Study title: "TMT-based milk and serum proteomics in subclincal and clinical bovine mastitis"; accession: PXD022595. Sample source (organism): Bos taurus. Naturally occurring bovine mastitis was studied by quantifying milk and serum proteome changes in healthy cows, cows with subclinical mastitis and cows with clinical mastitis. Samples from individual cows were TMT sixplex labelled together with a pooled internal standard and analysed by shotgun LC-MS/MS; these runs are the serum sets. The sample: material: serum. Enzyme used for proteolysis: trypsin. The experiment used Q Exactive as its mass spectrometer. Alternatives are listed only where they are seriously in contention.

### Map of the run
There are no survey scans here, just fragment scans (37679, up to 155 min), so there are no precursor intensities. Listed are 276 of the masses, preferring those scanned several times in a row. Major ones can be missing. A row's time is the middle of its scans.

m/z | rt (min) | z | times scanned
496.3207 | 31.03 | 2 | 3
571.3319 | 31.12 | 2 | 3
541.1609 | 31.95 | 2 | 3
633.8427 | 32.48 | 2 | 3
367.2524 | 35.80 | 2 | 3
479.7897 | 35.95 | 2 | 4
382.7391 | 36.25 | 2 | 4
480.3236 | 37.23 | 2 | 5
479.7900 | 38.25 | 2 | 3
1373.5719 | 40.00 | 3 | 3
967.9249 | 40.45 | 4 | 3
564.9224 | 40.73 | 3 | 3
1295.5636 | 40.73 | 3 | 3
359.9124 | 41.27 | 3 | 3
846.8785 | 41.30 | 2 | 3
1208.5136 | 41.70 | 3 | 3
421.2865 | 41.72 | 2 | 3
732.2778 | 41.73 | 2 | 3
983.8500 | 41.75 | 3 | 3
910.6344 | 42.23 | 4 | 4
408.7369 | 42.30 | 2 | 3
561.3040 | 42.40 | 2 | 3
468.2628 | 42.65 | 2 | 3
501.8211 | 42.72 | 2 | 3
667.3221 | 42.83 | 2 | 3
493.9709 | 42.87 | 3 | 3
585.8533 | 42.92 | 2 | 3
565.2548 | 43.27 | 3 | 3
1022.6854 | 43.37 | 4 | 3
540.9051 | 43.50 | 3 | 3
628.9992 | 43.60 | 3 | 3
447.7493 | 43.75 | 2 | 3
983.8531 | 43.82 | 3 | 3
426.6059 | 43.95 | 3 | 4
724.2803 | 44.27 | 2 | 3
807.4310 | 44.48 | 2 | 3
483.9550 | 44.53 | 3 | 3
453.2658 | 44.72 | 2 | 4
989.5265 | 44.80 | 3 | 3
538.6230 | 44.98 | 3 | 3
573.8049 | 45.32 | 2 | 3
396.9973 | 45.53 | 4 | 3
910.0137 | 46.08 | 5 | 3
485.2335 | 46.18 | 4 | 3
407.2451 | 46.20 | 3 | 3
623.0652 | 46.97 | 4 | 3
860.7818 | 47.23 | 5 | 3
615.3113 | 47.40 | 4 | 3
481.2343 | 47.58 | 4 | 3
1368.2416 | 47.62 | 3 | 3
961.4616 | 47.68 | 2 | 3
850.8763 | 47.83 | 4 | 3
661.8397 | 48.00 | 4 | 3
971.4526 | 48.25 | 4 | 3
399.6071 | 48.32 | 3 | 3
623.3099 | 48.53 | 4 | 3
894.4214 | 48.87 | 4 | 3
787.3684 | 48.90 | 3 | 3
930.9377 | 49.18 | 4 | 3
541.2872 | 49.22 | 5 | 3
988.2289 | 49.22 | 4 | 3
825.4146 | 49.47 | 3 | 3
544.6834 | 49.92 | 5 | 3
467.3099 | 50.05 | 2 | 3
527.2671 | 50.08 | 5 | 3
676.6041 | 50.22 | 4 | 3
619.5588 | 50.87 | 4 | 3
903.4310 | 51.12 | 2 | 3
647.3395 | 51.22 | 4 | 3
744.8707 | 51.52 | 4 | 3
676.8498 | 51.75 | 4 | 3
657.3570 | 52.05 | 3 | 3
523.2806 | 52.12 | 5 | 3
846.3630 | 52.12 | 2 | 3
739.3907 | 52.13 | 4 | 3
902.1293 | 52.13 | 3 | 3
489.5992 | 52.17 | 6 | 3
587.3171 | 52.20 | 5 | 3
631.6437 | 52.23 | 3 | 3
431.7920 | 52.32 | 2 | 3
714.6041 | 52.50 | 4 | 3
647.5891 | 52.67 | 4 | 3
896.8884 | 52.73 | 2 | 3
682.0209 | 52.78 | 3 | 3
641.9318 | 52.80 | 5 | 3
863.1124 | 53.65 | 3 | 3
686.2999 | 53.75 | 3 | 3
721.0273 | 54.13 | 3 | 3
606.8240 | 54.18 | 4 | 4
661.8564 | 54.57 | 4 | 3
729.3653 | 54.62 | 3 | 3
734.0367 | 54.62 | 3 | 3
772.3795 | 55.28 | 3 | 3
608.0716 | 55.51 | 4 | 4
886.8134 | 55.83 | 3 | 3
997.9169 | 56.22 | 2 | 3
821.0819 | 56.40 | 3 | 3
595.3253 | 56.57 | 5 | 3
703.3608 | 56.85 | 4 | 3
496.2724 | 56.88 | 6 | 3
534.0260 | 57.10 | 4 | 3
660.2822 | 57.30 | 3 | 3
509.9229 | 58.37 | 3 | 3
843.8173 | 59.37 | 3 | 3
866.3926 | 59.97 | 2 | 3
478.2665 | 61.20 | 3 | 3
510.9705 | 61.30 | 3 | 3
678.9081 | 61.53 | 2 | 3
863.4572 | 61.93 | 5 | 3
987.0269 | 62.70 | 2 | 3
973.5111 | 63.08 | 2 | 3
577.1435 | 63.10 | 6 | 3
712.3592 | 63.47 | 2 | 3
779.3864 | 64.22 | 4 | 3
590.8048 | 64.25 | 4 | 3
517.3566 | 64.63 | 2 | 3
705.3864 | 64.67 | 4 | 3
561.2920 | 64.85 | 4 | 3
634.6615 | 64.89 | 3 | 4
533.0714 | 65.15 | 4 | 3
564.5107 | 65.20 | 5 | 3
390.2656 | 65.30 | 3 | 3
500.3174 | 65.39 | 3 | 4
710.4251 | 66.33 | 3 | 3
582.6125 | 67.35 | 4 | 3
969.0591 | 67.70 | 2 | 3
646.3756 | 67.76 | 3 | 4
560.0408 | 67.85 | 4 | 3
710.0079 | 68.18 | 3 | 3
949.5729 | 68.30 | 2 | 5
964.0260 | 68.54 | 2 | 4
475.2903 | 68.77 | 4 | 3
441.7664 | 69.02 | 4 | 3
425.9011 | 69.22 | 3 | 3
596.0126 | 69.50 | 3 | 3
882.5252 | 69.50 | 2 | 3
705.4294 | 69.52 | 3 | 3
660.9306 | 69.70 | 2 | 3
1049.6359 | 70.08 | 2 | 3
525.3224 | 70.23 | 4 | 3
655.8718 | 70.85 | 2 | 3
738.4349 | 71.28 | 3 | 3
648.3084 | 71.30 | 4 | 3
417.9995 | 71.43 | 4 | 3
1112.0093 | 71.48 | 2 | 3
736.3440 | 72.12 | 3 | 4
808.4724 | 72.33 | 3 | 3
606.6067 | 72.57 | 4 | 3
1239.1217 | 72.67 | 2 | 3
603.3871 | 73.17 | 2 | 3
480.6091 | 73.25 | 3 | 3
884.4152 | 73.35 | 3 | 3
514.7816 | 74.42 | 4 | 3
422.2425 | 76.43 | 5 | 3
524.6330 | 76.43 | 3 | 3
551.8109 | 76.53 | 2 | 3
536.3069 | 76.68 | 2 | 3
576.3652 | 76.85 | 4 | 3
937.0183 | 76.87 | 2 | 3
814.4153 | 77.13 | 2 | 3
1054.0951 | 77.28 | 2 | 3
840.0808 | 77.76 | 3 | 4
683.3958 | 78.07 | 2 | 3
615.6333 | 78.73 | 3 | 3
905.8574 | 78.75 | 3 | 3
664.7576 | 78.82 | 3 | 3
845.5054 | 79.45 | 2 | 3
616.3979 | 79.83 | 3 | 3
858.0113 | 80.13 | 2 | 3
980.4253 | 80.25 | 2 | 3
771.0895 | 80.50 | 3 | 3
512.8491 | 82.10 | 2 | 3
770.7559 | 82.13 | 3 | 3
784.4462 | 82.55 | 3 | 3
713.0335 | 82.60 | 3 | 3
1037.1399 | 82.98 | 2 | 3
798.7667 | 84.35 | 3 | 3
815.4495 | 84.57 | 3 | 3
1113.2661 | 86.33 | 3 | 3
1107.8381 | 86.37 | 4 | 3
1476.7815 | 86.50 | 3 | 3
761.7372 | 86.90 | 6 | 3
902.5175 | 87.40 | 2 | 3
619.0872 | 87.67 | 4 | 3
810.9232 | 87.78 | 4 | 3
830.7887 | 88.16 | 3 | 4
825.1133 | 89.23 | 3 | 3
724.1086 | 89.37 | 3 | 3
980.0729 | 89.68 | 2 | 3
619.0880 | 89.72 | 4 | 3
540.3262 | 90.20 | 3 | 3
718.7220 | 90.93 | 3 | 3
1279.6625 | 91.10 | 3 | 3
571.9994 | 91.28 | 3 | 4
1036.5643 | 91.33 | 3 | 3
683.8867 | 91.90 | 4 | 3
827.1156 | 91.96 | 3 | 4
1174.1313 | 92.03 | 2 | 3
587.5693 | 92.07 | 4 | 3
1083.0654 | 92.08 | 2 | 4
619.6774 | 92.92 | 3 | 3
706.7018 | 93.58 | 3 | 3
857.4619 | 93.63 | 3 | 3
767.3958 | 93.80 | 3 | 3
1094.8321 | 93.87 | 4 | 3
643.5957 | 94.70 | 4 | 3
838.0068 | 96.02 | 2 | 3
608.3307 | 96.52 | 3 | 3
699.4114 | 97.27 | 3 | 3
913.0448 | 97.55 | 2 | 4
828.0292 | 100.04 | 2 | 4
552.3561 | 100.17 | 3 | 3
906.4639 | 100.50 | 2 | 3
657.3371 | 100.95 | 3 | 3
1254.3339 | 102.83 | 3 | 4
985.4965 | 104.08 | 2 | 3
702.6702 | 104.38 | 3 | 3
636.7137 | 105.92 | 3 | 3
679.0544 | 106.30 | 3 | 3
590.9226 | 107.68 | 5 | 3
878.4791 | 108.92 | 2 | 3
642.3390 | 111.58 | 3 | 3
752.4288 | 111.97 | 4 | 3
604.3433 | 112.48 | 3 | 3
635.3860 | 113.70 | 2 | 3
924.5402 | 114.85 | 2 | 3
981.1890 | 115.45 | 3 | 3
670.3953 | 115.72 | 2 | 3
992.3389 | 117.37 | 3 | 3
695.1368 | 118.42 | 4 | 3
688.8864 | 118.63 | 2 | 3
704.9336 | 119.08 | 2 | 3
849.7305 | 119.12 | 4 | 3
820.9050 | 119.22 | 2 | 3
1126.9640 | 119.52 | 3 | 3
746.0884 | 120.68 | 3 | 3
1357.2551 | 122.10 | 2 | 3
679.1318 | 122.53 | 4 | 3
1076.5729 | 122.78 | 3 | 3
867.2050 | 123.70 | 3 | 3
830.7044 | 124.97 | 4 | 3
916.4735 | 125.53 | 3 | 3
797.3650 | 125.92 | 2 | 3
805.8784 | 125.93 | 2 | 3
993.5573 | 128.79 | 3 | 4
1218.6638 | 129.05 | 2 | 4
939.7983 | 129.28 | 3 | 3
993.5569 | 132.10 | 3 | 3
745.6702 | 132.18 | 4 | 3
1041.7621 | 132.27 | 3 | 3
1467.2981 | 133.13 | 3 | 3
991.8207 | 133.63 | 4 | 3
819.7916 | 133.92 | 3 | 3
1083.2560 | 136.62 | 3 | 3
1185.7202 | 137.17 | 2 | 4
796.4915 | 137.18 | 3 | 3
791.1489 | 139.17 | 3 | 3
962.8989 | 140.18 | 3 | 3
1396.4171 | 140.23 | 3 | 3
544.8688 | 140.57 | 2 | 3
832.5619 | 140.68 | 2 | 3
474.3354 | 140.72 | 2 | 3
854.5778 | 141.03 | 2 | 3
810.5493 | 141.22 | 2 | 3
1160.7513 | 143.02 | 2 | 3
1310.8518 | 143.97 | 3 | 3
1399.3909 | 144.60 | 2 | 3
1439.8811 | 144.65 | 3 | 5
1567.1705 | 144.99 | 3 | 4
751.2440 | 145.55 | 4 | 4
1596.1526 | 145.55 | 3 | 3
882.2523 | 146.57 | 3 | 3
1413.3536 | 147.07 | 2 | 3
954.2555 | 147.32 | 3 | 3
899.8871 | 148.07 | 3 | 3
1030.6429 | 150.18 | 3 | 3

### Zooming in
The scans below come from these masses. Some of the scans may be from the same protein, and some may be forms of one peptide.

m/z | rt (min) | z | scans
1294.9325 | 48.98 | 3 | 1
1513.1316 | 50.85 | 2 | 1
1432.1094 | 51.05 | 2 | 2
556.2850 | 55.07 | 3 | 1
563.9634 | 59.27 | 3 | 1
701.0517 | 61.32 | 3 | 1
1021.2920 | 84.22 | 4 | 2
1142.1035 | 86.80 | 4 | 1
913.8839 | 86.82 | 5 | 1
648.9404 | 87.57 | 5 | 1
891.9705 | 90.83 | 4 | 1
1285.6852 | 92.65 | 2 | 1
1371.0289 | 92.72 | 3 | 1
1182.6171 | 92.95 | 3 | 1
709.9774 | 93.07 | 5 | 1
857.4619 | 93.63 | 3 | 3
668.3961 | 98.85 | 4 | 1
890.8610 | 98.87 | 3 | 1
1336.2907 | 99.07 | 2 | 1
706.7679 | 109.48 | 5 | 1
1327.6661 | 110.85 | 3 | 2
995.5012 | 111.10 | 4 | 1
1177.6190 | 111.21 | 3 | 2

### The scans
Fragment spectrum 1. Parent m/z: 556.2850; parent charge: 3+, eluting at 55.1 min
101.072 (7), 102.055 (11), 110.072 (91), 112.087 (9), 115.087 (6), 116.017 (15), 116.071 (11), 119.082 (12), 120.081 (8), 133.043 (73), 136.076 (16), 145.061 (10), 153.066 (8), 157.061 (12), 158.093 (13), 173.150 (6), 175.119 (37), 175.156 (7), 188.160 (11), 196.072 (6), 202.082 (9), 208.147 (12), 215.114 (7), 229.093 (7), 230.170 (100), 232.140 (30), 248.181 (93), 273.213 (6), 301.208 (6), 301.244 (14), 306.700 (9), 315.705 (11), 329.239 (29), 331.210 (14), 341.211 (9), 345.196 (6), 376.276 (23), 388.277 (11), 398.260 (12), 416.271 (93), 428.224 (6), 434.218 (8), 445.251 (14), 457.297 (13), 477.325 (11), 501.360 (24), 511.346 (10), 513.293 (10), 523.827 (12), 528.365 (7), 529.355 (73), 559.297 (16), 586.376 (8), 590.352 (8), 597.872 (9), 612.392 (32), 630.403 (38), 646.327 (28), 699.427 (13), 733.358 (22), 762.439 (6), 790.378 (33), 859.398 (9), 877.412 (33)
Candidate sequences: {"(tmt)-VSITC(cam)SGSSNNVGR": "favoured, 75%"}
What each peak is:
112.087: imm R-NH3
133.043: imm C(cam)
145.061: internal SG
158.093: y1-NH3
175.119: y1
202.082: internal SN
215.114: y2-NH3
229.093: internal NN
230.170: intact tag
232.140: y2
301.244: a1
329.239: b1
331.210: y3
388.277: a2
398.260: b2-H2O
416.271: b2
428.224: y4-NH3
445.251: y4
501.360: a3
511.346: b3-H2O
529.355: b3
559.297: y5
612.392: b4-H2O
630.403: b4
646.327: y6
733.358: y7
790.378: y8
859.398: y9-H2O
877.412: y9

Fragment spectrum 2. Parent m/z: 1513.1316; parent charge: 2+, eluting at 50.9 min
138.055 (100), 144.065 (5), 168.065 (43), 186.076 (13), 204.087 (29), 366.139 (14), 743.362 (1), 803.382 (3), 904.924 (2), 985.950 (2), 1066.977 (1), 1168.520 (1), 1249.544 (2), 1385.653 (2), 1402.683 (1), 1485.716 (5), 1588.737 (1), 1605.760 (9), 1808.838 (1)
Candidate sequences: unassigned

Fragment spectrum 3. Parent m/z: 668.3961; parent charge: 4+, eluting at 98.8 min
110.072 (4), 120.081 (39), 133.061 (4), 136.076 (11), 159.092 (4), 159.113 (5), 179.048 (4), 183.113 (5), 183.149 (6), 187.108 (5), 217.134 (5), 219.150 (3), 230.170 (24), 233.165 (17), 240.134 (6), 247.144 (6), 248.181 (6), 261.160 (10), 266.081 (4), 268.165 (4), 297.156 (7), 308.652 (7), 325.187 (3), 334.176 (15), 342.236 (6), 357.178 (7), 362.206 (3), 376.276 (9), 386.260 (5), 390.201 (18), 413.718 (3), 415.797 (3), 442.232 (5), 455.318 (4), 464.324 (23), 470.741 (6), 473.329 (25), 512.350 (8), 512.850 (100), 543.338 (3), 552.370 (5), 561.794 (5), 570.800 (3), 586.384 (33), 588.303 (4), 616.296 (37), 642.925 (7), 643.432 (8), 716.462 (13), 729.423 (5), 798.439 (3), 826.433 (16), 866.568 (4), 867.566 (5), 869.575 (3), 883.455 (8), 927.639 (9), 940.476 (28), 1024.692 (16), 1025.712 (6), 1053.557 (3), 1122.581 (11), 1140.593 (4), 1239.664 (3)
Candidate sequences: {"(tmt)-C(cam)PEPLGGLSVFIFPPK(tmt)PK(tmt)": "secure, 99%"}
What each peak is:
120.081: imm F
159.113: internal SV-CO
187.108: internal SV
219.150: internal VF-CO
230.170: intact tag
233.165: internal FI-CO
247.144: internal VF
261.160: internal FI
268.165: internal PLG
325.187: internal PLGG
334.176: internal SVF
342.236: y5³⁺
362.206: a1
376.276: y1
390.201: b1
415.797: y3²⁺
455.318: y2-H2O
464.324: y4²⁺
473.329: y2
512.850: y5²⁺
552.370: internal PPK(tmt)
586.384: y6²⁺
588.303: a3
616.296: b3
642.925: y7²⁺
643.432: y7²⁺ M+1
716.462: y8²⁺
798.439: a5
826.433: b5
883.455: b6
927.639: y4
940.476: b7
1024.692: y5
1053.557: b8
1122.581: b9-H2O
1140.593: b9
1239.664: b10

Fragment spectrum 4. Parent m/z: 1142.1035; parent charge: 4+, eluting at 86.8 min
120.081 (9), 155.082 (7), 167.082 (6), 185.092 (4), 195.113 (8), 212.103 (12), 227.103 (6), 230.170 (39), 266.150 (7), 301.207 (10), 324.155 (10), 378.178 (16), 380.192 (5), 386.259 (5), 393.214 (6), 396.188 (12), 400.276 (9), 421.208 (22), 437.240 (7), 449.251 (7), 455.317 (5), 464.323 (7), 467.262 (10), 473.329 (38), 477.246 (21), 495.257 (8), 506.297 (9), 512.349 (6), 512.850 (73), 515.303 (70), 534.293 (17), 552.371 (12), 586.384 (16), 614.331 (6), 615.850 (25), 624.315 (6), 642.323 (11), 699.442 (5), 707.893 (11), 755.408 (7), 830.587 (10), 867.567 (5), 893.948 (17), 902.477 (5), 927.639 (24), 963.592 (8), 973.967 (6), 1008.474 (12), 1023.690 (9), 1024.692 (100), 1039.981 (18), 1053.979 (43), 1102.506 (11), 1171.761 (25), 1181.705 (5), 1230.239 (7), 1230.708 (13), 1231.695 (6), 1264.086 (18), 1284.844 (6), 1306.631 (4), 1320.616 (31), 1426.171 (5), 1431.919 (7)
Candidate sequences: {"(tmt)-AVDPTC(cam)K(tmt)PSPC(cam)DC(cam)C(cam)PPPELPGGPSVFIFPPK(tmt)PK(tmt)": "secure, 99%"}
What each peak is:
120.081: imm F
155.082: internal PG
167.082: internal PS-H2O
185.092: internal PS
195.113: internal PP
212.103: internal PGG
227.103: internal PE
230.170: intact tag
301.207: b1
324.155: internal PPE
396.188: internal PGGPS
400.276: b2
421.208: internal PPPE
437.240: internal PPEL
455.317: y2-H2O
464.323: y4²⁺
473.329: y2
495.257: internal PGGPSV
512.850: y5²⁺
515.303: b3
534.293: internal PPPEL
552.371: internal PPK(tmt)
586.384: y6²⁺
615.850: b7²⁺
699.442: internal FPPK(tmt)
707.893: b9²⁺
830.587: y3
893.948: b12²⁺
927.639: y4
963.592: y14²⁺
973.967: b13²⁺
1024.692: y5
1053.979: b14²⁺
1102.506: b15²⁺
1171.761: y6
1181.705: y18²⁺
1230.239: y19²⁺
1264.086: b18²⁺
1284.844: y7
1320.616: b19²⁺
1426.171: b22²⁺
1431.919: y8

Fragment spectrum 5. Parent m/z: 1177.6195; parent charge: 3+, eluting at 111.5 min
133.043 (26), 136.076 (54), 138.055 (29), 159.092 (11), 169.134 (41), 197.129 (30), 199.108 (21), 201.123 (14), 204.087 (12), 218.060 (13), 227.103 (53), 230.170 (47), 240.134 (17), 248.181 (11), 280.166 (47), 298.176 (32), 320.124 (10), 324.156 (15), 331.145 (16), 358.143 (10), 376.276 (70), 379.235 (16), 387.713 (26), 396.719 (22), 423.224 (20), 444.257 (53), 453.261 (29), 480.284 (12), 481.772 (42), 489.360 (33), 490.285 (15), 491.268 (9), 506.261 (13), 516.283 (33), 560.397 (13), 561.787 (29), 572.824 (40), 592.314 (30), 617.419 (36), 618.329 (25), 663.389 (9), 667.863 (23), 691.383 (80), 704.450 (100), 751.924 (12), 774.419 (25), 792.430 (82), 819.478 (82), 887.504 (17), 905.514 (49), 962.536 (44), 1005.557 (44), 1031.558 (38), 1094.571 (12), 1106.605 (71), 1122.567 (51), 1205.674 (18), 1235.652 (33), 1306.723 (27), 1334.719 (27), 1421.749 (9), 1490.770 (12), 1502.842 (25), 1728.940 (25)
Candidate sequences: {"(tmt)-SSSTVTLGC(cam)LVSSYMPEPVTVTWN(deam)SGALK(tmt)": "probable, 90%"}
What each peak is:
133.043: imm C(cam)
136.076: imm Y
159.092: imm W
169.134: internal PV-CO
197.129: internal PV
199.108: internal PE-CO
201.123: internal TV
218.060: internal GC(cam)
227.103: internal PE
230.170: intact tag
280.166: internal PVT-H2O
298.176: internal PVT
324.156: internal PEP
331.145: internal LGC(cam)
358.143: internal MPE
376.276: y1
423.224: internal PEPV
489.360: y2
491.268: b3
560.397: y3
592.314: b4
617.419: y4
663.389: a5
691.383: b5
704.450: y5
751.924: y12²⁺
774.419: b6-H2O
792.430: b6
819.478: y6
887.504: b7-H2O
905.514: b7
962.536: b8
1005.557: y7
1094.571: a9
1106.605: y8
1122.567: b9
1205.674: y9
1235.652: b10
1306.723: y10
1334.719: b11
1421.749: b12
1490.770: b13-H2O
1502.842: y12
1728.940: y14

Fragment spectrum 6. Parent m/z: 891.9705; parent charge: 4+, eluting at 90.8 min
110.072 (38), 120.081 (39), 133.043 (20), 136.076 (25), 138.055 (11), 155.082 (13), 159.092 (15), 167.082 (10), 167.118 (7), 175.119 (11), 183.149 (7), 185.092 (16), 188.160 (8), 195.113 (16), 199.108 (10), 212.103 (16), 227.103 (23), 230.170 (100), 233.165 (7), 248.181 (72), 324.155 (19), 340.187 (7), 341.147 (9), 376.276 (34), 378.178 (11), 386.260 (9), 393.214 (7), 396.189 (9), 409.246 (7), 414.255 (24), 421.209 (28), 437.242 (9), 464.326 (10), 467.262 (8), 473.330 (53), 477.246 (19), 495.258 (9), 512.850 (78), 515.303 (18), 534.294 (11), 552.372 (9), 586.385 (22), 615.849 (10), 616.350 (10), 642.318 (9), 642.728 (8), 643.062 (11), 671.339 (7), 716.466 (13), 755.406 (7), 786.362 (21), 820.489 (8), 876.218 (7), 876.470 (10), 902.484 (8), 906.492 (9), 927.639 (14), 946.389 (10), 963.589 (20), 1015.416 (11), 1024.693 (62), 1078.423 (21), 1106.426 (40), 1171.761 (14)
Compared with scan 4, the neutral mass is about 1000.53 Da lighter. Recurring here: that scan's y2, y4, y4²⁺, y5, y5²⁺, y6, y6²⁺ and y14²⁺.
Candidate sequences: {"(tmt)-PSPC(cam)DC(cam)C(cam)PPPELPGGPSVFIFPPK(tmt)PK(tmt)": "probable, 90%"}
What each peak is:
120.081: imm F
133.043: imm C(cam)
155.082: internal PG
167.082: internal SP-H2O
167.118: internal PP-CO
185.092: internal SP
195.113: internal PP
199.108: internal PE-CO
212.103: internal PGG
227.103: internal PE
230.170: intact tag
324.155: internal PPE
340.187: internal PEL
376.276: y1
386.260: a2
396.189: internal PGGPS
414.255: b2
421.209: internal PPPE
437.242: internal PPEL
464.326: y4²⁺
473.330: y2
495.258: internal PGGPSV
512.850: y5²⁺
534.294: internal PPPEL
552.372: internal PPK(tmt)
586.385: y6²⁺
642.728: y14³⁺
643.062: y14³⁺ M+1
671.339: b4
716.466: y8²⁺
786.362: b5
820.489: y19³⁺
927.639: y4
946.389: b6
963.589: y14²⁺
1024.693: y5
1106.426: b7
1171.761: y6

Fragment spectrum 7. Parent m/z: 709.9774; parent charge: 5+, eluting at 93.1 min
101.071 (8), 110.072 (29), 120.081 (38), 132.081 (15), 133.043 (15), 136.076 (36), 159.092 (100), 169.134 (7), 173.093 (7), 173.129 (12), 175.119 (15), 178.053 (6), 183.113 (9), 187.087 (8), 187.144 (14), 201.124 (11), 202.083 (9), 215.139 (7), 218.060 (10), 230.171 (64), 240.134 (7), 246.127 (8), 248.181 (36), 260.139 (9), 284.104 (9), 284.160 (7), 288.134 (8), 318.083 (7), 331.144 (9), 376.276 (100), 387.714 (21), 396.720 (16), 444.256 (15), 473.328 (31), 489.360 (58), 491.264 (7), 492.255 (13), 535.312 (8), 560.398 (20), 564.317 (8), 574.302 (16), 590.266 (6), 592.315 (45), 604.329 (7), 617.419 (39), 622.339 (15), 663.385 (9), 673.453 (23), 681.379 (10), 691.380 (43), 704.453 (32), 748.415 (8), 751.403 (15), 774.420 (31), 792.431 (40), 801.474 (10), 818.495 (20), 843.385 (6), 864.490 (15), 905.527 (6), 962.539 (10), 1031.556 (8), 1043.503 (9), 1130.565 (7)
Compared with scan 5, this peptide measures about 15.01 Da heavier. The peaks in common include scan 5's b5, b6, b8, y1, y2, y3, y4 and y5.
Candidate sequences: {"(tmt)-SSSTVTLGC(cam)LVSSYM(ox)PEPVTVTWNSGALK(tmt)": "probable, 90%"}
What each peak is:
133.043: imm C(cam)
136.076: imm Y
159.092: imm W
173.129: internal TV-CO
183.113: internal TV-H2O
187.144: internal TL-CO
201.124: internal TV
202.083: internal NS
215.139: internal TL
218.060: internal GC(cam)
230.171: intact tag
260.139: internal TW-CO
288.134: internal TW
331.144: internal LGC(cam)
376.276: y1
489.360: y2
491.264: b3
560.398: y3
564.317: a4
574.302: b4-H2O
592.315: b4
617.419: y4
663.385: a5
691.380: b5
704.453: y5
774.420: b6-H2O
792.431: b6
801.474: y6-NH3
818.495: y6
962.539: b8

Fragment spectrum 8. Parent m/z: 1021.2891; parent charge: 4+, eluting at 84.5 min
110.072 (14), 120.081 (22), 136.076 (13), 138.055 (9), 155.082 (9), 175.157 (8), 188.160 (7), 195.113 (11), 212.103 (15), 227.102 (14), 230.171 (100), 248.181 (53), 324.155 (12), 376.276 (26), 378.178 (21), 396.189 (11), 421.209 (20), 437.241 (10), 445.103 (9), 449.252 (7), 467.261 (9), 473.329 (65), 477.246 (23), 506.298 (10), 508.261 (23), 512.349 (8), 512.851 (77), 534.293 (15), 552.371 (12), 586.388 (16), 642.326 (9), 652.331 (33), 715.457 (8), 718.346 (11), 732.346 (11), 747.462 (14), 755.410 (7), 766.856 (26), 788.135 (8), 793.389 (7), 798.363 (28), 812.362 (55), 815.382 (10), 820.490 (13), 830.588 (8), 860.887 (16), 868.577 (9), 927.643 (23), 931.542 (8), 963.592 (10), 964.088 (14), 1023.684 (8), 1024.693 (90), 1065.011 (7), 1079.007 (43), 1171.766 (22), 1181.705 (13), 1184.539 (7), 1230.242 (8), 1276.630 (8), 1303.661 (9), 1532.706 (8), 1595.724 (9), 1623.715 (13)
Compared with scan 4, this peptide measures about 483.26 Da lighter. Recurring here: scan 4's y4, y5, y5²⁺, y6, y6²⁺, y14²⁺, y18²⁺ and y19²⁺. Moved by the same mass, divided by the ion's charge: that scan's b12²⁺ to 652.331 (b7²⁺ here), b13²⁺ to 732.346 (b8²⁺ here), b14²⁺ to 812.362 (b9²⁺ here), b15²⁺ to 860.887 (b10²⁺ here), b19²⁺ to 1079.007 (b14²⁺ here).
Candidate sequences: {"(tmt)-C(cam)K(tmt)PSPC(cam)DC(cam)C(cam)PPPELPGGPSVFIFPPK(tmt)PK(tmt)": "secure, 99%"}
What each peak is:
120.081: imm F
155.082: internal PG
195.113: internal PP
212.103: internal PGG
227.102: internal PE
230.171: intact tag
324.155: internal PPE
376.276: y1
396.189: internal PGGPS
421.209: internal PPPE
437.241: internal PPEL
473.329: y2
512.851: y5²⁺
534.293: internal PPPEL
552.371: internal PPK(tmt)
586.388: y6²⁺
652.331: b7²⁺
732.346: b8²⁺
747.462: b2
788.135: y18³⁺
812.362: b9²⁺
820.490: y19³⁺
830.588: y3
860.887: b10²⁺
927.643: y4
931.542: b4
963.592: y14²⁺
964.088: y14²⁺ M+1
1024.693: y5
1079.007: b14²⁺
1171.766: y6
1181.705: y18²⁺
1230.242: y19²⁺
1303.661: b7
1595.724: a9
1623.715: b9

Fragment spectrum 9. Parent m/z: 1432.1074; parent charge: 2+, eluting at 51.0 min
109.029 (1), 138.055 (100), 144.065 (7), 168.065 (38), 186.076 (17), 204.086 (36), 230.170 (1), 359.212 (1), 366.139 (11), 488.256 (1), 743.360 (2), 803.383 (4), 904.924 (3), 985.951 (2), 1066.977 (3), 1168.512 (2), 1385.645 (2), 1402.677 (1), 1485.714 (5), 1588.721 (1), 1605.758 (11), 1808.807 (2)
Candidate sequences: {"(tmt)-EEQFN(HexNAc4Hex4)STYR": "probable, 90%"}
What each peak is:
138.055: HexNAc fragment
144.065: HexNAc fragment
168.065: HexNAc-2H2O
186.076: HexNAc-H2O
204.086: HexNAc
230.170: intact tag
359.212: b1
366.139: HexHexNAc
488.256: b2
803.383: Y1²⁺
904.924: Y2²⁺
985.951: Y3²⁺
1066.977: Y4²⁺
1402.677: Y0
1605.758: Y1
1808.807: Y2

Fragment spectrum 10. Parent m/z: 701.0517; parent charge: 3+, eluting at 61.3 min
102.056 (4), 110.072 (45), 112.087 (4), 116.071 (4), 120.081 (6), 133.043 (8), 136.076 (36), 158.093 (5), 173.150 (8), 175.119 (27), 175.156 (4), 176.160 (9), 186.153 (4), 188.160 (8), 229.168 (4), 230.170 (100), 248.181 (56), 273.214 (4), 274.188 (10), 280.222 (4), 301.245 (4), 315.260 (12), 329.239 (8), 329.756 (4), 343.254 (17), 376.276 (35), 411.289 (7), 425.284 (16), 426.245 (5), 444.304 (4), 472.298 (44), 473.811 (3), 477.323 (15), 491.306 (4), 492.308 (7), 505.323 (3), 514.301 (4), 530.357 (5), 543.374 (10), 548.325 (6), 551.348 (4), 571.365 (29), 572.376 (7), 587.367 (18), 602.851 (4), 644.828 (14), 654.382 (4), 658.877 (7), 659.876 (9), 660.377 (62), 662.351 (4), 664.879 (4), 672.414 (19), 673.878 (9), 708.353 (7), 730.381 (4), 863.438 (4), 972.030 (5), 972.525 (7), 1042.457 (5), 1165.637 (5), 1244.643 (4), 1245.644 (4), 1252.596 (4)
Candidate sequences: {"(tmt)-K(tmt)VYPLSSC(cam)C(cam)GDK(tmt)": "probable, 85%"}
What each peak is:
133.043: imm C(cam)
136.076: imm Y
230.170: intact tag
376.276: y1
425.284: b3²⁺
473.811: b4²⁺
491.306: y2
530.357: b5²⁺
548.325: y3
708.353: y4
863.438: b11²⁺
1042.457: y7
1252.596: y9

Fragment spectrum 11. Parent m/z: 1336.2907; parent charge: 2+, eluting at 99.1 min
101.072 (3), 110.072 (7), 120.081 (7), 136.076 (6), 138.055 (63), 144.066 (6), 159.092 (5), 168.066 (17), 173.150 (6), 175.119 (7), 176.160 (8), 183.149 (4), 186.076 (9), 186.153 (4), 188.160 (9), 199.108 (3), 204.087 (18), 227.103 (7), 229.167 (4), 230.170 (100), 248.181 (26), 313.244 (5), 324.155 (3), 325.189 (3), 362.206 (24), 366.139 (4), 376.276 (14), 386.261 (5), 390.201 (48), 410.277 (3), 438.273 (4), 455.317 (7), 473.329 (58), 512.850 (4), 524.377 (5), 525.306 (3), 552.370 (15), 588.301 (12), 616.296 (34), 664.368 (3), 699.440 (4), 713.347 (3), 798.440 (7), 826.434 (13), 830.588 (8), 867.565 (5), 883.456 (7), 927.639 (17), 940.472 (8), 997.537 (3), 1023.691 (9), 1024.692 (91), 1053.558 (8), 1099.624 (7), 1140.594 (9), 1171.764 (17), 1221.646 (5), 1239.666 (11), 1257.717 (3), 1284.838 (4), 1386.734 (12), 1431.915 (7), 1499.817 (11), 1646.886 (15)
Candidate sequences: {"(tmt)-C(cam)PEPLGGLSVFIFPPK(tmt)PK(tmt) selected as M+1": "secure, 99%"}
What each peak is:
120.081: imm F
199.108: internal PE-CO
227.103: internal PE
230.170: intact tag
324.155: internal PEP
325.189: internal PLGG
362.206: a1
376.276: y1
390.201: b1
438.273: internal PLGGL
455.317: y2-H2O
473.329: y2
525.306: internal PLGGLS
552.370: internal PPK(tmt)
588.301: a3
616.296: b3
699.440: internal FPPK(tmt)
713.347: b4
798.440: a5
826.434: b5
830.588: y3
883.456: b6
927.639: y4
940.472: b7
1024.692: y5
1053.558: b8
1099.624: b16²⁺
1140.594: b9
1171.764: y6
1221.646: b10-H2O
1239.666: b10
1284.838: y7
1386.734: b11
1431.915: y8
1499.817: b12
1646.886: b13

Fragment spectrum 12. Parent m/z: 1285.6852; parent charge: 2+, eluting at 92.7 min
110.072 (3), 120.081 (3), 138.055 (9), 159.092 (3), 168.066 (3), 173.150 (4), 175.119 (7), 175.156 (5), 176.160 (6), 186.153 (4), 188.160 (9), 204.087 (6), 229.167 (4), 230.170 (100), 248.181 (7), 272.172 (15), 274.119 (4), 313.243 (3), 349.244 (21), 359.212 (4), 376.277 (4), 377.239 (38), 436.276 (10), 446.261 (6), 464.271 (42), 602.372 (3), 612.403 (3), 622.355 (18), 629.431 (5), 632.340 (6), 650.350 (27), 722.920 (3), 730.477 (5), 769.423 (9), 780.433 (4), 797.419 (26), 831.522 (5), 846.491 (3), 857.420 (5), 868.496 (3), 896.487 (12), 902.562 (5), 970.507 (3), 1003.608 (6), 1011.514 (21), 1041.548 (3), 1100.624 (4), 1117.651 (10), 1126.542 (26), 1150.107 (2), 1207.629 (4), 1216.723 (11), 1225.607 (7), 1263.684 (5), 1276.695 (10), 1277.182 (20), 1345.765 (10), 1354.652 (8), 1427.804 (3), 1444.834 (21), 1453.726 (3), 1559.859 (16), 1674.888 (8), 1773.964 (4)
Candidate sequences: {"(tmt)-FSWFVDDVEVNTATTK(tmt)PR": "secure, 99%"}
What each peak is:
120.081: imm F
159.092: imm W
175.119: y1
230.170: intact tag
272.172: y2
274.119: internal SW
349.244: a1
377.239: b1
436.276: a2
446.261: b2-H2O
464.271: b2
612.403: y3-NH3
622.355: a3
629.431: y3
632.340: b3-H2O
650.350: b3
722.920: y11²⁺
730.477: y4
769.423: a4
780.433: y12²⁺
797.419: b4
831.522: y5
868.496: a5
896.487: b5
902.562: y6
1003.608: y7
1011.514: b6
1100.624: y8-NH3
1117.651: y8
1126.542: b7
1150.107: b16²⁺
1216.723: y9
1225.607: b8
1277.182: parent-NH3²⁺
1345.765: y10
1354.652: b9
1427.804: y11-NH3
1444.834: y11
1453.726: b10
1559.859: y12
1674.888: y13
1773.964: y14

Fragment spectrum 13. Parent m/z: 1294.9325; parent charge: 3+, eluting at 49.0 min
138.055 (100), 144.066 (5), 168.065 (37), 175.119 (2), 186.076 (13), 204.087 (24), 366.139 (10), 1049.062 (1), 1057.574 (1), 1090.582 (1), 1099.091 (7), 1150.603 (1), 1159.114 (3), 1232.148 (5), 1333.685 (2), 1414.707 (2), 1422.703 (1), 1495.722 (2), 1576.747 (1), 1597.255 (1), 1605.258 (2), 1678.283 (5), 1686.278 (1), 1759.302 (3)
Candidate sequences: unidentified

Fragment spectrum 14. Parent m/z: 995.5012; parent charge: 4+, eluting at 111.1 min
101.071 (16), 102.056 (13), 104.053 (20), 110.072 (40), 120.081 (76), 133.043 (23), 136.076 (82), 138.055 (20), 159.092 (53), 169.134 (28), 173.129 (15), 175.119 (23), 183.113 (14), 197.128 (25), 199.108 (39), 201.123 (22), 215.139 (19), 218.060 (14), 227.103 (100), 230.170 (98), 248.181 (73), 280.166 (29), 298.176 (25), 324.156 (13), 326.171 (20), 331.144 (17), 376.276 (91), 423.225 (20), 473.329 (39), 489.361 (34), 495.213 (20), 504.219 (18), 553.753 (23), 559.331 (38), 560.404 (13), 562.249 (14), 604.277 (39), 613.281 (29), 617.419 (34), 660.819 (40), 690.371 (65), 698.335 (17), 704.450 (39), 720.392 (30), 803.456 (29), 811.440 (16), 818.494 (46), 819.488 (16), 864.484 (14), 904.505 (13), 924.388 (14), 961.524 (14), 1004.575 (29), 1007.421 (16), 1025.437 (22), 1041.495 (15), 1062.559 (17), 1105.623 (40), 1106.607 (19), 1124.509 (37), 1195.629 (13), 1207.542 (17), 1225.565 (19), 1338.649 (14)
Relative to scan 7, this peptide measures about 433.13 Da heavier. The peaks in common include scan 7's y1, y2, y3, y4, y5 and y6. Shifted by that mass: scan 7's b3 to 924.388 (b7 here), b4 to 1025.437 (b8 here), b5 to 1124.509 (b9 here), b6 to 1225.565 (b10 here).
Candidate sequences: {"(tmt)-C(cam)GDTSSSTVTLGC(cam)LVSSYM(ox)PEPVTVTWNSGALK(tmt)": "probable, 90%"}
What each peak is:
102.056: imm E
104.053: imm M
133.043: imm C(cam)
136.076: imm Y
159.092: imm W
230.170: intact tag
280.166: internal PVT-H2O
298.176: internal PVT
324.156: internal PEP
326.171: internal EPV
331.144: internal LGC(cam)
376.276: y1
423.225: internal PEPV
489.361: y2
560.404: y3
562.249: b3
617.419: y4
704.450: y5
818.494: y6
864.484: y14²⁺
924.388: b7
1004.575: y7
1007.421: b8-H2O
1025.437: b8
1105.623: y8
1124.509: b9
1207.542: b10-H2O
1225.565: b10
1338.649: b11

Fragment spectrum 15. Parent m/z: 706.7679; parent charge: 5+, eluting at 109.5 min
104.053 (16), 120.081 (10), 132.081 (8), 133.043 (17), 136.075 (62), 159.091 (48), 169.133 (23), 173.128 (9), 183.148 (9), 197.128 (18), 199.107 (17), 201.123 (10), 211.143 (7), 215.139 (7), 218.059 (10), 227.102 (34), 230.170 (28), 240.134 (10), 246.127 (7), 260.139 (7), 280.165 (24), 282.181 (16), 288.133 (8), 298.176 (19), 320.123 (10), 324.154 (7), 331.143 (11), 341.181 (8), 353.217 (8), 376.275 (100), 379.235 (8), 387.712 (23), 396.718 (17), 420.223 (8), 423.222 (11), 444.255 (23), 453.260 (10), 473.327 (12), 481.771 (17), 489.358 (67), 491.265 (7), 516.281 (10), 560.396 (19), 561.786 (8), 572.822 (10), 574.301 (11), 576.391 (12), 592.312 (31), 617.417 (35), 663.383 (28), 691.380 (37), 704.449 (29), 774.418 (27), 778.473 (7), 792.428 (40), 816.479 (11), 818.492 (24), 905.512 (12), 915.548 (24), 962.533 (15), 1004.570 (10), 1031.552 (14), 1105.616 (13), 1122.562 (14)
Relative to scan 5, the neutral mass is about 1.03 Da lighter. Shared peaks include scan 5's b7, b8, b9, y1, y2, y3, y4 and y5.
Candidate sequences: {"(tmt)-SSSTVTLGC(cam)LVSSYMPEPVTVTWNSGALK(tmt)": "probable, 90%"}
What each peak is:
104.053: imm M
133.043: imm C(cam)
136.075: imm Y
159.091: imm W
169.133: internal PV-CO
173.128: internal TV-CO
197.128: internal PV
199.107: internal PE-CO
201.123: internal TV
215.139: internal TL
218.059: internal GC(cam)
227.102: internal PE
230.170: intact tag
260.139: internal TW-CO
280.165: internal PVT-H2O
288.133: internal TW
298.176: internal PVT
324.154: internal PEP
331.143: internal LGC(cam)
376.275: y1
423.222: internal PEPV
489.358: y2
491.265: b3
560.396: y3
574.301: b4-H2O
592.312: b4
617.417: y4
663.383: a5
691.380: b5
704.449: y5
774.418: b6-H2O
792.428: b6
818.492: y6
905.512: b7
962.533: b8
1004.570: y7
1105.616: y8
1122.562: b9

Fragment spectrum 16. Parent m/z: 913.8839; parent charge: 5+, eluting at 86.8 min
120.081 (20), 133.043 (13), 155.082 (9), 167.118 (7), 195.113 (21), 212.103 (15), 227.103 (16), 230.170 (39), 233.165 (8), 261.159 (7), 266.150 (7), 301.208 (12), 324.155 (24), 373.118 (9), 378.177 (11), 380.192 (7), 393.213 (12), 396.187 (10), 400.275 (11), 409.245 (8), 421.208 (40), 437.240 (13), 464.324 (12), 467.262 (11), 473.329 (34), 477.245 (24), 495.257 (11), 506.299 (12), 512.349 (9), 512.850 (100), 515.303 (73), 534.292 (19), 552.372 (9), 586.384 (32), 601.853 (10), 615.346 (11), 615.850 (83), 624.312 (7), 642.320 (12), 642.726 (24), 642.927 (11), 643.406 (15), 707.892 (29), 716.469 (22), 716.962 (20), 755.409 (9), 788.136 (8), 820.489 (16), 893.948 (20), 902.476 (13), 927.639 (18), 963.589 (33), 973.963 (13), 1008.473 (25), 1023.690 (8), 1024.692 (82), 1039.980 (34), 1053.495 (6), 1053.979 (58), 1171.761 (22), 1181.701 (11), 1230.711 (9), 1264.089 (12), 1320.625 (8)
The same neutral mass as scan 4, in a different charge state and at about the same time. Recurring here: that scan's y4, y4²⁺, y5, y5²⁺, y6, y6²⁺, y14²⁺ and y18²⁺.
Candidate sequences: {"(tmt)-AVDPTC(cam)K(tmt)PSPC(cam)DC(cam)C(cam)PPPELPGGPSVFIFPPK(tmt)PK(tmt)": "secure, 99%"}
What each peak is:
120.081: imm F
133.043: imm C(cam)
155.082: internal PG
167.118: internal PP-CO
195.113: internal PP
212.103: internal PGG
227.103: internal PE
230.170: intact tag
233.165: internal FI-CO
261.159: internal FI
301.208: b1
324.155: internal PPE
373.118: internal PC(cam)D
396.187: internal PGGPS
400.275: b2
421.208: internal PPPE
437.240: internal PPEL
464.324: y4²⁺
473.329: y2
495.257: internal PGGPSV
512.850: y5²⁺
515.303: b3
534.292: internal PPPEL
552.372: internal PPK(tmt)
586.384: y6²⁺
615.346: internal C(cam)K(tmt)P
615.850: b7²⁺
642.726: y14³⁺
642.927: y7²⁺
707.892: b9²⁺
788.136: y18³⁺
820.489: y19³⁺
893.948: b12²⁺
927.639: y4
963.589: y14²⁺
973.963: b13²⁺
1024.692: y5
1053.979: b14²⁺
1171.761: y6
1181.701: y18²⁺
1264.089: b18²⁺
1320.625: b19²⁺

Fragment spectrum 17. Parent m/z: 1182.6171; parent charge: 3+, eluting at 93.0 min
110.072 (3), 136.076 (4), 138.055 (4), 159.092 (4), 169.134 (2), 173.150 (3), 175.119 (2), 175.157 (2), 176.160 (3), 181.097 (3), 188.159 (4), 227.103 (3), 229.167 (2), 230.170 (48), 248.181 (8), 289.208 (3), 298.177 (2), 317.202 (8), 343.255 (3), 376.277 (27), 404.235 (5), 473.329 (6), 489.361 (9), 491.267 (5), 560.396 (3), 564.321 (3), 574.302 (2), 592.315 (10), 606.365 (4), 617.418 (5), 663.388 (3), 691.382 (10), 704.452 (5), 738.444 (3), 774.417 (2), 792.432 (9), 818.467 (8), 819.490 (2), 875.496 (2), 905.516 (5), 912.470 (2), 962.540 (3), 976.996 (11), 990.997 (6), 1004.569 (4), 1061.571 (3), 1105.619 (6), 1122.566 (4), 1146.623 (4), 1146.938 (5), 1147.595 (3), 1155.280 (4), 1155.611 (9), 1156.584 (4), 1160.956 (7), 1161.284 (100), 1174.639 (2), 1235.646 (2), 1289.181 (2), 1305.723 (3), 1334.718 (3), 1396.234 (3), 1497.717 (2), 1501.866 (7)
The same neutral mass as scan 7, at another charge and at about the same time. Shared peaks include that scan's b5, b6, b8, y1, y2, y3, y4 and y5.
Candidate sequences: {"(tmt)-SSSTVTLGC(cam)LVSSYM(ox)PEPVTVTWNSGALK(tmt)": "secure, 99%"}
What each peak is:
136.076: imm Y
159.092: imm W
230.170: intact tag
289.208: a1
298.177: internal PVT
317.202: b1
376.277: y1
404.235: b2
489.361: y2
491.267: b3
560.396: y3
564.321: a4
574.302: b4-H2O
592.315: b4
617.418: y4
663.388: a5
691.382: b5
704.452: y5
774.417: b6-H2O
792.432: b6
905.516: b7
962.540: b8
1004.569: y7
1105.619: y8
1122.566: b9
1161.284: parent-CH4SO³⁺
1235.646: b10
1334.718: b11
1501.866: y12

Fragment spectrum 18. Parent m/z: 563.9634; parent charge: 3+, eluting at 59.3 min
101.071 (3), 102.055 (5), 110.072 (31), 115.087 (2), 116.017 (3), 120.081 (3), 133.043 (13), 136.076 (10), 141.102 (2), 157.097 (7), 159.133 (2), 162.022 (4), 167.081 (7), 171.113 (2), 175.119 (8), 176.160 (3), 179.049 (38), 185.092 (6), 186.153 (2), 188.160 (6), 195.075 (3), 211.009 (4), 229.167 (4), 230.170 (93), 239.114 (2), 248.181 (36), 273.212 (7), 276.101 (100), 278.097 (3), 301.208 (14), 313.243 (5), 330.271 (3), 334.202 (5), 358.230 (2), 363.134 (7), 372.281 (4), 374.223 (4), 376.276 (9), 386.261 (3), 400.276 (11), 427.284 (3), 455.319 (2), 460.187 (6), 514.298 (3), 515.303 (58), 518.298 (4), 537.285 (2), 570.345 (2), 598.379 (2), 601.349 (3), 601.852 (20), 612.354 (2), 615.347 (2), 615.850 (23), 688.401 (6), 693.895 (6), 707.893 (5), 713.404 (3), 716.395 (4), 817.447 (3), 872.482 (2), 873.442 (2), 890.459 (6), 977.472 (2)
Against scan 16, the neutral mass is about 2875.51 Da lighter. Recurring here: that scan's b1, b2, b3, b7²⁺ and b9²⁺.
Candidate sequences: {"(tmt)-AVDPTC(cam)K(tmt)PSPC(cam)": "secure, 99%"}
What each peak is:
133.043: imm C(cam)
157.097: internal PS-CO
167.081: internal PS-H2O
179.049: y1
185.092: internal PS
230.170: intact tag
273.212: a1
276.101: y2
301.208: b1
363.134: y3
372.281: a2
400.276: b2
455.319: internal K(tmt)P
460.187: y4
515.303: b3
518.298: internal C(cam)K(tmt)
612.354: b4
615.347: internal C(cam)K(tmt)P
615.850: b7²⁺
707.893: b9²⁺
713.404: b5
716.395: internal PTC(cam)K(tmt)
817.447: y5
873.442: b6
977.472: y6

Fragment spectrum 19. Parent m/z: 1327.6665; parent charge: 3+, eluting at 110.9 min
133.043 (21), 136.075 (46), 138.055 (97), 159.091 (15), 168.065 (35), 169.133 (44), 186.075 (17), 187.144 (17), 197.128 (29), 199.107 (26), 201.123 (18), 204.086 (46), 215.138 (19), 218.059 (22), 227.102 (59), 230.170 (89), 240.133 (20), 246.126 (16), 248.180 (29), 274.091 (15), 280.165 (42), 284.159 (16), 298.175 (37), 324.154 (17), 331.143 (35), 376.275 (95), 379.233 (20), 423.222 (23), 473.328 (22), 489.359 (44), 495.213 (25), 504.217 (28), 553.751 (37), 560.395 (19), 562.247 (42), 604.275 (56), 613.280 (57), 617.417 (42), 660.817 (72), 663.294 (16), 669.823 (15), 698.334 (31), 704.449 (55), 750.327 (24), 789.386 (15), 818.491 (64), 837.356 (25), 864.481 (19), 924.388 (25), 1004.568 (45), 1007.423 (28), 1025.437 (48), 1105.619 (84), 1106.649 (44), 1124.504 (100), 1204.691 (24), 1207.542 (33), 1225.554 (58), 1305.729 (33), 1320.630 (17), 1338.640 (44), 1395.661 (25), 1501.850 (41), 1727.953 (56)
Candidate sequences: {"(tmt)-C(cam)GDTSSSTVTLGC(cam)LVSSYM(ox)PEPVTVTWNSGALK(tmt) selected as M+2": "secure, 99%"}
What each peak is:
133.043: imm C(cam)
136.075: imm Y
159.091: imm W
169.133: internal PV-CO
187.144: internal TL-CO
197.128: internal PV
199.107: internal PE-CO
201.123: internal TV
215.138: internal TL
218.059: internal GC(cam)
227.102: internal PE
230.170: intact tag
280.165: internal PVT-H2O
298.175: internal PVT
324.154: internal PEP
331.143: internal LGC(cam)
376.275: y1
423.222: internal PEPV
489.359: y2
560.395: y3
562.247: b3
617.417: y4
663.294: b4
704.449: y5
750.327: b5
818.491: y6
837.356: b6
864.481: y14²⁺
924.388: b7
1004.568: y7
1007.423: b8-H2O
1025.437: b8
1105.619: y8
1124.504: b9
1204.691: y9
1207.542: b10-H2O
1225.554: b10
1305.729: y10
1320.630: b11-H2O
1338.640: b11
1395.661: b12
1501.850: y12
1727.953: y14

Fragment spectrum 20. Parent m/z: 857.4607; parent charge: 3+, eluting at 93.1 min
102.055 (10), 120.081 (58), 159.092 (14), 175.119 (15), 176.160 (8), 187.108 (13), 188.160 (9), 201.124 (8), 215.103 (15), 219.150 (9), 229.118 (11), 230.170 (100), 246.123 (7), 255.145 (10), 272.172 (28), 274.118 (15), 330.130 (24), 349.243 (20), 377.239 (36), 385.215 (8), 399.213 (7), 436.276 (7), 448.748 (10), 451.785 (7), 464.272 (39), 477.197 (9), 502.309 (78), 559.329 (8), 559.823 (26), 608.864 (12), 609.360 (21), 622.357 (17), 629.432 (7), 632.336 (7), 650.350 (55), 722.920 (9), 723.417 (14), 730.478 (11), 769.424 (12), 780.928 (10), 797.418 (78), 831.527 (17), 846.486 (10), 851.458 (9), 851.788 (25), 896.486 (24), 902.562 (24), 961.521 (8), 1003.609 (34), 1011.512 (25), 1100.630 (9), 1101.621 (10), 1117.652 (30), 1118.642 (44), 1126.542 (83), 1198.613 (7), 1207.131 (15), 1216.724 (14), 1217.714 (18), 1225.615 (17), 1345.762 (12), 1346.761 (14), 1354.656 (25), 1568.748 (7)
Same neutral mass as scan 12, in a different charge state and at about the same time. Shared peaks include scan 12's y4, y5, y6, y7, y8, y9, y10 and y11²⁺.
Candidate sequences: {"(tmt)-FSWFVDDVEVNTATTK(tmt)PR": "secure, 99%"}
What each peak is:
102.055: imm E
120.081: imm F
159.092: imm W
175.119: y1
187.108: internal VD-CO
201.124: internal VE-CO
215.103: internal VD
229.118: internal VE
230.170: intact tag
246.123: internal SW-CO
255.145: y2-NH3
272.172: y2
274.118: internal SW
330.130: internal VDD
349.243: a1
377.239: b1
436.276: a2
451.785: y6²⁺
464.272: b2
477.197: internal FVDD
502.309: y7²⁺
559.329: y8²⁺
608.864: y9²⁺
622.357: a3
629.432: y3
632.336: b3-H2O
650.350: b3
722.920: y11²⁺
723.417: y11²⁺ M+1
730.478: y4
769.424: a4
797.418: b4
831.527: y5
851.458: parent-H2O³⁺
851.788: parent-NH3³⁺
896.486: b5
902.562: y6
1003.609: y7
1011.512: b6
1100.630: y8-NH3
1117.652: y8
1126.542: b7
1216.724: y9
1225.615: b8
1345.762: y10
1346.761: y10 M+1
1354.656: b9

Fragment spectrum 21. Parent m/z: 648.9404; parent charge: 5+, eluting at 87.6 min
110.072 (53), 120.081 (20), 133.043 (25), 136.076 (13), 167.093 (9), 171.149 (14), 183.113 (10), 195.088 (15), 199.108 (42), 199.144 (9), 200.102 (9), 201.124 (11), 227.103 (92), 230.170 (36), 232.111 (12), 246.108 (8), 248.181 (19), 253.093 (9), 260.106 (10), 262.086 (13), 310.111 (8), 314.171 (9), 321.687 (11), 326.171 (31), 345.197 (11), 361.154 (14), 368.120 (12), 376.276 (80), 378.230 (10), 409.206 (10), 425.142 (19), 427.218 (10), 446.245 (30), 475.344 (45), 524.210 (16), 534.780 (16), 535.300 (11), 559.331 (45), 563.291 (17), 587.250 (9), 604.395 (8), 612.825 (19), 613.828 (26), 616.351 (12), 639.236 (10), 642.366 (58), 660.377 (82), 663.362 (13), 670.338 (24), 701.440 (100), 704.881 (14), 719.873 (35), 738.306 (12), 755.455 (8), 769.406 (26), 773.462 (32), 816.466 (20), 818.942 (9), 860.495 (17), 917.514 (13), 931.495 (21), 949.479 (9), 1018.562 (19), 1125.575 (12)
Candidate sequences: {"(tmt)-DTLTISGTPEVTC(cam)VVVDVGHDDPEVK(tmt)": "secure, 99%"}
What each peak is:
110.072: imm H
133.043: imm C(cam)
167.093: internal GH-CO
171.149: internal VV-CO
183.113: internal IS-H2O
195.088: internal GH
199.108: internal TP
199.144: internal VV
201.124: internal IS
227.103: internal PE
230.170: intact tag
232.111: internal C(cam)V-CO
246.108: internal SGT
253.093: internal HD
260.106: internal C(cam)V
262.086: internal TC(cam)
314.171: internal VVD
326.171: internal PEV
345.197: b1
361.154: internal VTC(cam)
368.120: internal HDD
376.276: y1
425.142: internal GHDD
427.218: internal TPEV
446.245: b2
475.344: y2
534.780: y7²⁺
559.331: b3
563.291: y8²⁺
587.250: internal PEVTC(cam)
612.825: y9²⁺
642.366: b4-H2O
660.377: b4
670.338: y10²⁺
701.440: y4
719.873: y11²⁺
755.455: b5-H2O
769.406: y12²⁺
773.462: b5
816.466: y5
818.942: y13²⁺
860.495: b6
917.514: b7
931.495: y6
949.479: y15²⁺
1018.562: b8
1125.575: y8

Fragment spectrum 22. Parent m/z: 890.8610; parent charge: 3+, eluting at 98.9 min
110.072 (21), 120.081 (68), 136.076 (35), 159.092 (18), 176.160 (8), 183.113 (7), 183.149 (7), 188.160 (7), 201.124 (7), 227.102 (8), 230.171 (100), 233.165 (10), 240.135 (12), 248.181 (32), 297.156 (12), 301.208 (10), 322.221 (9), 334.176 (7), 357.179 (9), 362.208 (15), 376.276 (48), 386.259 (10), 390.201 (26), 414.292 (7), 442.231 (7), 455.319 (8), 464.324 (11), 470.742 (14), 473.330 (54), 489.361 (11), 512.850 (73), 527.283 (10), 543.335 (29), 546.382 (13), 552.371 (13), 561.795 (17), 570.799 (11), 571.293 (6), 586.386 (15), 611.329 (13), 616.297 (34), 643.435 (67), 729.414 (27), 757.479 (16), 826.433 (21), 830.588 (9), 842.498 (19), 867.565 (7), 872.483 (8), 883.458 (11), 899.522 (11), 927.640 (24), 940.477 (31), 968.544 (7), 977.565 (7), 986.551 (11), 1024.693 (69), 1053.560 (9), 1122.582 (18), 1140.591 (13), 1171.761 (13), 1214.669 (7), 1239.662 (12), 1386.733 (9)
The same neutral mass as scan 3, in a different charge state and at about the same time. Recurring here: that scan's b10, y1, y2, y4, y4²⁺, y5, y5²⁺ and y6²⁺.
Candidate sequences: {"(tmt)-C(cam)PEPLGGLSVFIFPPK(tmt)PK(tmt)": "secure, 99%"}
What each peak is:
120.081: imm F
183.113: internal LS-H2O
201.124: internal LS
227.102: internal PE
230.171: intact tag
334.176: internal SVF
362.208: a1
376.276: y1
390.201: b1
455.319: y2-H2O
464.324: y4²⁺
473.330: y2
512.850: y5²⁺
552.371: internal PPK(tmt)
586.386: y6²⁺
616.297: b3
757.479: y9-NH3²⁺
826.433: b5
830.588: y3
883.458: b6
927.640: y4
940.477: b7
1024.693: y5
1053.560: b8
1122.582: b9-H2O
1140.591: b9
1171.761: y6
1239.662: b10
1386.733: b11

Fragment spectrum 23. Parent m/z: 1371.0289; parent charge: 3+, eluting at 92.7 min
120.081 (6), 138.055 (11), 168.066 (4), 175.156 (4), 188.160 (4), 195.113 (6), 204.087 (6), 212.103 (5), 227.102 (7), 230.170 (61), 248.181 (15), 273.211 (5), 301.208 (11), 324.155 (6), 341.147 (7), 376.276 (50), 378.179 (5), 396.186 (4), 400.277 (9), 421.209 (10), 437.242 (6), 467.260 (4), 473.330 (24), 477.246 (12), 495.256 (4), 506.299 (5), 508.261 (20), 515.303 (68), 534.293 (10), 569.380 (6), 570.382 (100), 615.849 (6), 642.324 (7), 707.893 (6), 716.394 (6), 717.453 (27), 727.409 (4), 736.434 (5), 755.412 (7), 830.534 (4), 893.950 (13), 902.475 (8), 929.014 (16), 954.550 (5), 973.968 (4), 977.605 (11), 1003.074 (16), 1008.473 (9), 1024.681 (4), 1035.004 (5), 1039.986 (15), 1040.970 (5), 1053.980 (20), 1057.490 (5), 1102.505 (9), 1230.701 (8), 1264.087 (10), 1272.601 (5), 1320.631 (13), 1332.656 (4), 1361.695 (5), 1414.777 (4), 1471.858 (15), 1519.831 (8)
Against scan 16, this peptide measures about 454.32 Da lighter. The peaks in common include that scan's b7²⁺, b9²⁺, b12²⁺, b13²⁺, b14²⁺, b18²⁺, b19²⁺ and y2. Moved by the same mass, divided by the ion's charge: scan 16's y5 to 570.382 (y3 here), y6 to 717.453 (y4 here), y14²⁺ to 736.434 (y12²⁺ here), y18²⁺ to 954.550 (y16²⁺ here).
Candidate sequences: {"(tmt)-AVDPTC(cam)K(tmt)PSPC(cam)DC(cam)C(cam)PPPELPGGPSVFIFPPK(tmt)": "secure, 99%"}
What each peak is:
120.081: imm F
195.113: internal PP
212.103: internal PGG
227.102: internal PE
230.170: intact tag
273.211: a1
301.208: b1
324.155: internal PPE
376.276: y1
396.186: internal PGGPS
400.277: b2
421.209: internal PPPE
437.242: internal PPEL
473.330: y2
495.256: internal PGGPSV
515.303: b3
534.293: internal PPPEL
570.382: y3
615.849: b7²⁺
707.893: b9²⁺
716.394: internal PTC(cam)K(tmt)
717.453: y4
736.434: y12²⁺
830.534: y5
893.950: b12²⁺
954.550: y16²⁺
973.968: b13²⁺
977.605: y6
1003.074: y17²⁺
1053.980: b14²⁺
1102.505: b15²⁺
1230.701: b7
1264.087: b18²⁺
1320.631: b19²⁺
1414.777: b9
1471.858: y12

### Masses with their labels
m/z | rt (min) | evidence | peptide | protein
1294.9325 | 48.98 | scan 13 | unknown | -
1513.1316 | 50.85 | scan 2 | unknown | -
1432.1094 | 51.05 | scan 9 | (tmt)-EEQFN(HexNAc4Hex4)STYR | Ig-like domain-containing protein (A0A3Q1M3L6)
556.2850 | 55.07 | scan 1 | (tmt)-VSITC(cam)SGSSNNVGR (uncertain) | -
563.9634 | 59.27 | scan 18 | (tmt)-AVDPTC(cam)K(tmt)PSPC(cam) | Ig-like domain-containing protein (A0A3Q1M3L6)
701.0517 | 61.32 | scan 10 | (tmt)-K(tmt)VYPLSSC(cam)C(cam)GDK(tmt) | Ig-like domain-containing protein (A0A3Q1M3L6)
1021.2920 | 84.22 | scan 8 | (tmt)-C(cam)K(tmt)PSPC(cam)DC(cam)C(cam)PPPELPGGPSVFIFPPK(tmt)PK(tmt) | Ig-like domain-containing protein (A0A3Q1M3L6)
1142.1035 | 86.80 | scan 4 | (tmt)-AVDPTC(cam)K(tmt)PSPC(cam)DC(cam)C(cam)PPPELPGGPSVFIFPPK(tmt)PK(tmt) | Ig-like domain-containing protein (A0A3Q1M3L6)
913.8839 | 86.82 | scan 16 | (tmt)-AVDPTC(cam)K(tmt)PSPC(cam)DC(cam)C(cam)PPPELPGGPSVFIFPPK(tmt)PK(tmt) | Ig-like domain-containing protein (A0A3Q1M3L6)
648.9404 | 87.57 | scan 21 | (tmt)-DTLTISGTPEVTC(cam)VVVDVGHDDPEVK(tmt) | Ig-like domain-containing protein (A0A3Q1M3L6)
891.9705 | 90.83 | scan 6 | (tmt)-PSPC(cam)DC(cam)C(cam)PPPELPGGPSVFIFPPK(tmt)PK(tmt) | Ig-like domain-containing protein (A0A3Q1M3L6)
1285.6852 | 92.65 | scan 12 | (tmt)-FSWFVDDVEVNTATTK(tmt)PR | Ig-like domain-containing protein (A0A3Q1M3L6)
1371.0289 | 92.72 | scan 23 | (tmt)-AVDPTC(cam)K(tmt)PSPC(cam)DC(cam)C(cam)PPPELPGGPSVFIFPPK(tmt) | Ig-like domain-containing protein (A0A3Q1M3L6)
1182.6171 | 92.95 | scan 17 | (tmt)-SSSTVTLGC(cam)LVSSYM(ox)PEPVTVTWNSGALK(tmt) | Ig-like domain-containing protein (A0A3Q1M3L6)
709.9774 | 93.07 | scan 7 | (tmt)-SSSTVTLGC(cam)LVSSYM(ox)PEPVTVTWNSGALK(tmt) | Ig-like domain-containing protein (A0A3Q1M3L6)
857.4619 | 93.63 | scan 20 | (tmt)-FSWFVDDVEVNTATTK(tmt)PR | Ig-like domain-containing protein (A0A3Q1M3L6)
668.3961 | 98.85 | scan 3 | (tmt)-C(cam)PEPLGGLSVFIFPPK(tmt)PK(tmt) | a variant or close relative of Ig-like domain-containing protein (A0A3Q1M3L6)
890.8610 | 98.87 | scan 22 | (tmt)-C(cam)PEPLGGLSVFIFPPK(tmt)PK(tmt) | a variant or close relative of Ig-like domain-containing protein (A0A3Q1M3L6)
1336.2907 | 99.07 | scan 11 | (tmt)-C(cam)PEPLGGLSVFIFPPK(tmt)PK(tmt) selected as M+1 | a variant or close relative of Ig-like domain-containing protein (A0A3Q1M3L6)
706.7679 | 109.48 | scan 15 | (tmt)-SSSTVTLGC(cam)LVSSYMPEPVTVTWNSGALK(tmt) | Ig-like domain-containing protein (A0A3Q1M3L6)
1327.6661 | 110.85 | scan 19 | (tmt)-C(cam)GDTSSSTVTLGC(cam)LVSSYM(ox)PEPVTVTWNSGALK(tmt) selected as M+2 | a variant or close relative of Ig-like domain-containing protein (A0A3Q1M3L6)
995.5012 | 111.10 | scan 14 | (tmt)-C(cam)GDTSSSTVTLGC(cam)LVSSYM(ox)PEPVTVTWNSGALK(tmt) | a variant or close relative of Ig-like domain-containing protein (A0A3Q1M3L6)
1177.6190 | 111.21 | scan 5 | (tmt)-SSSTVTLGC(cam)LVSSYMPEPVTVTWN(deam)SGALK(tmt) | Ig-like domain-containing protein (A0A3Q1M3L6)

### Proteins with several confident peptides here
- Scans 3, 4, 5, 6, 7, 8, 9, 10, 11, 12, 14, 15, 16, 17, 18, 19, 20, 21, 22 and 23: 12 peptides of Ig-like domain-containing protein (A0A3Q1M3L6) or of its close relatives.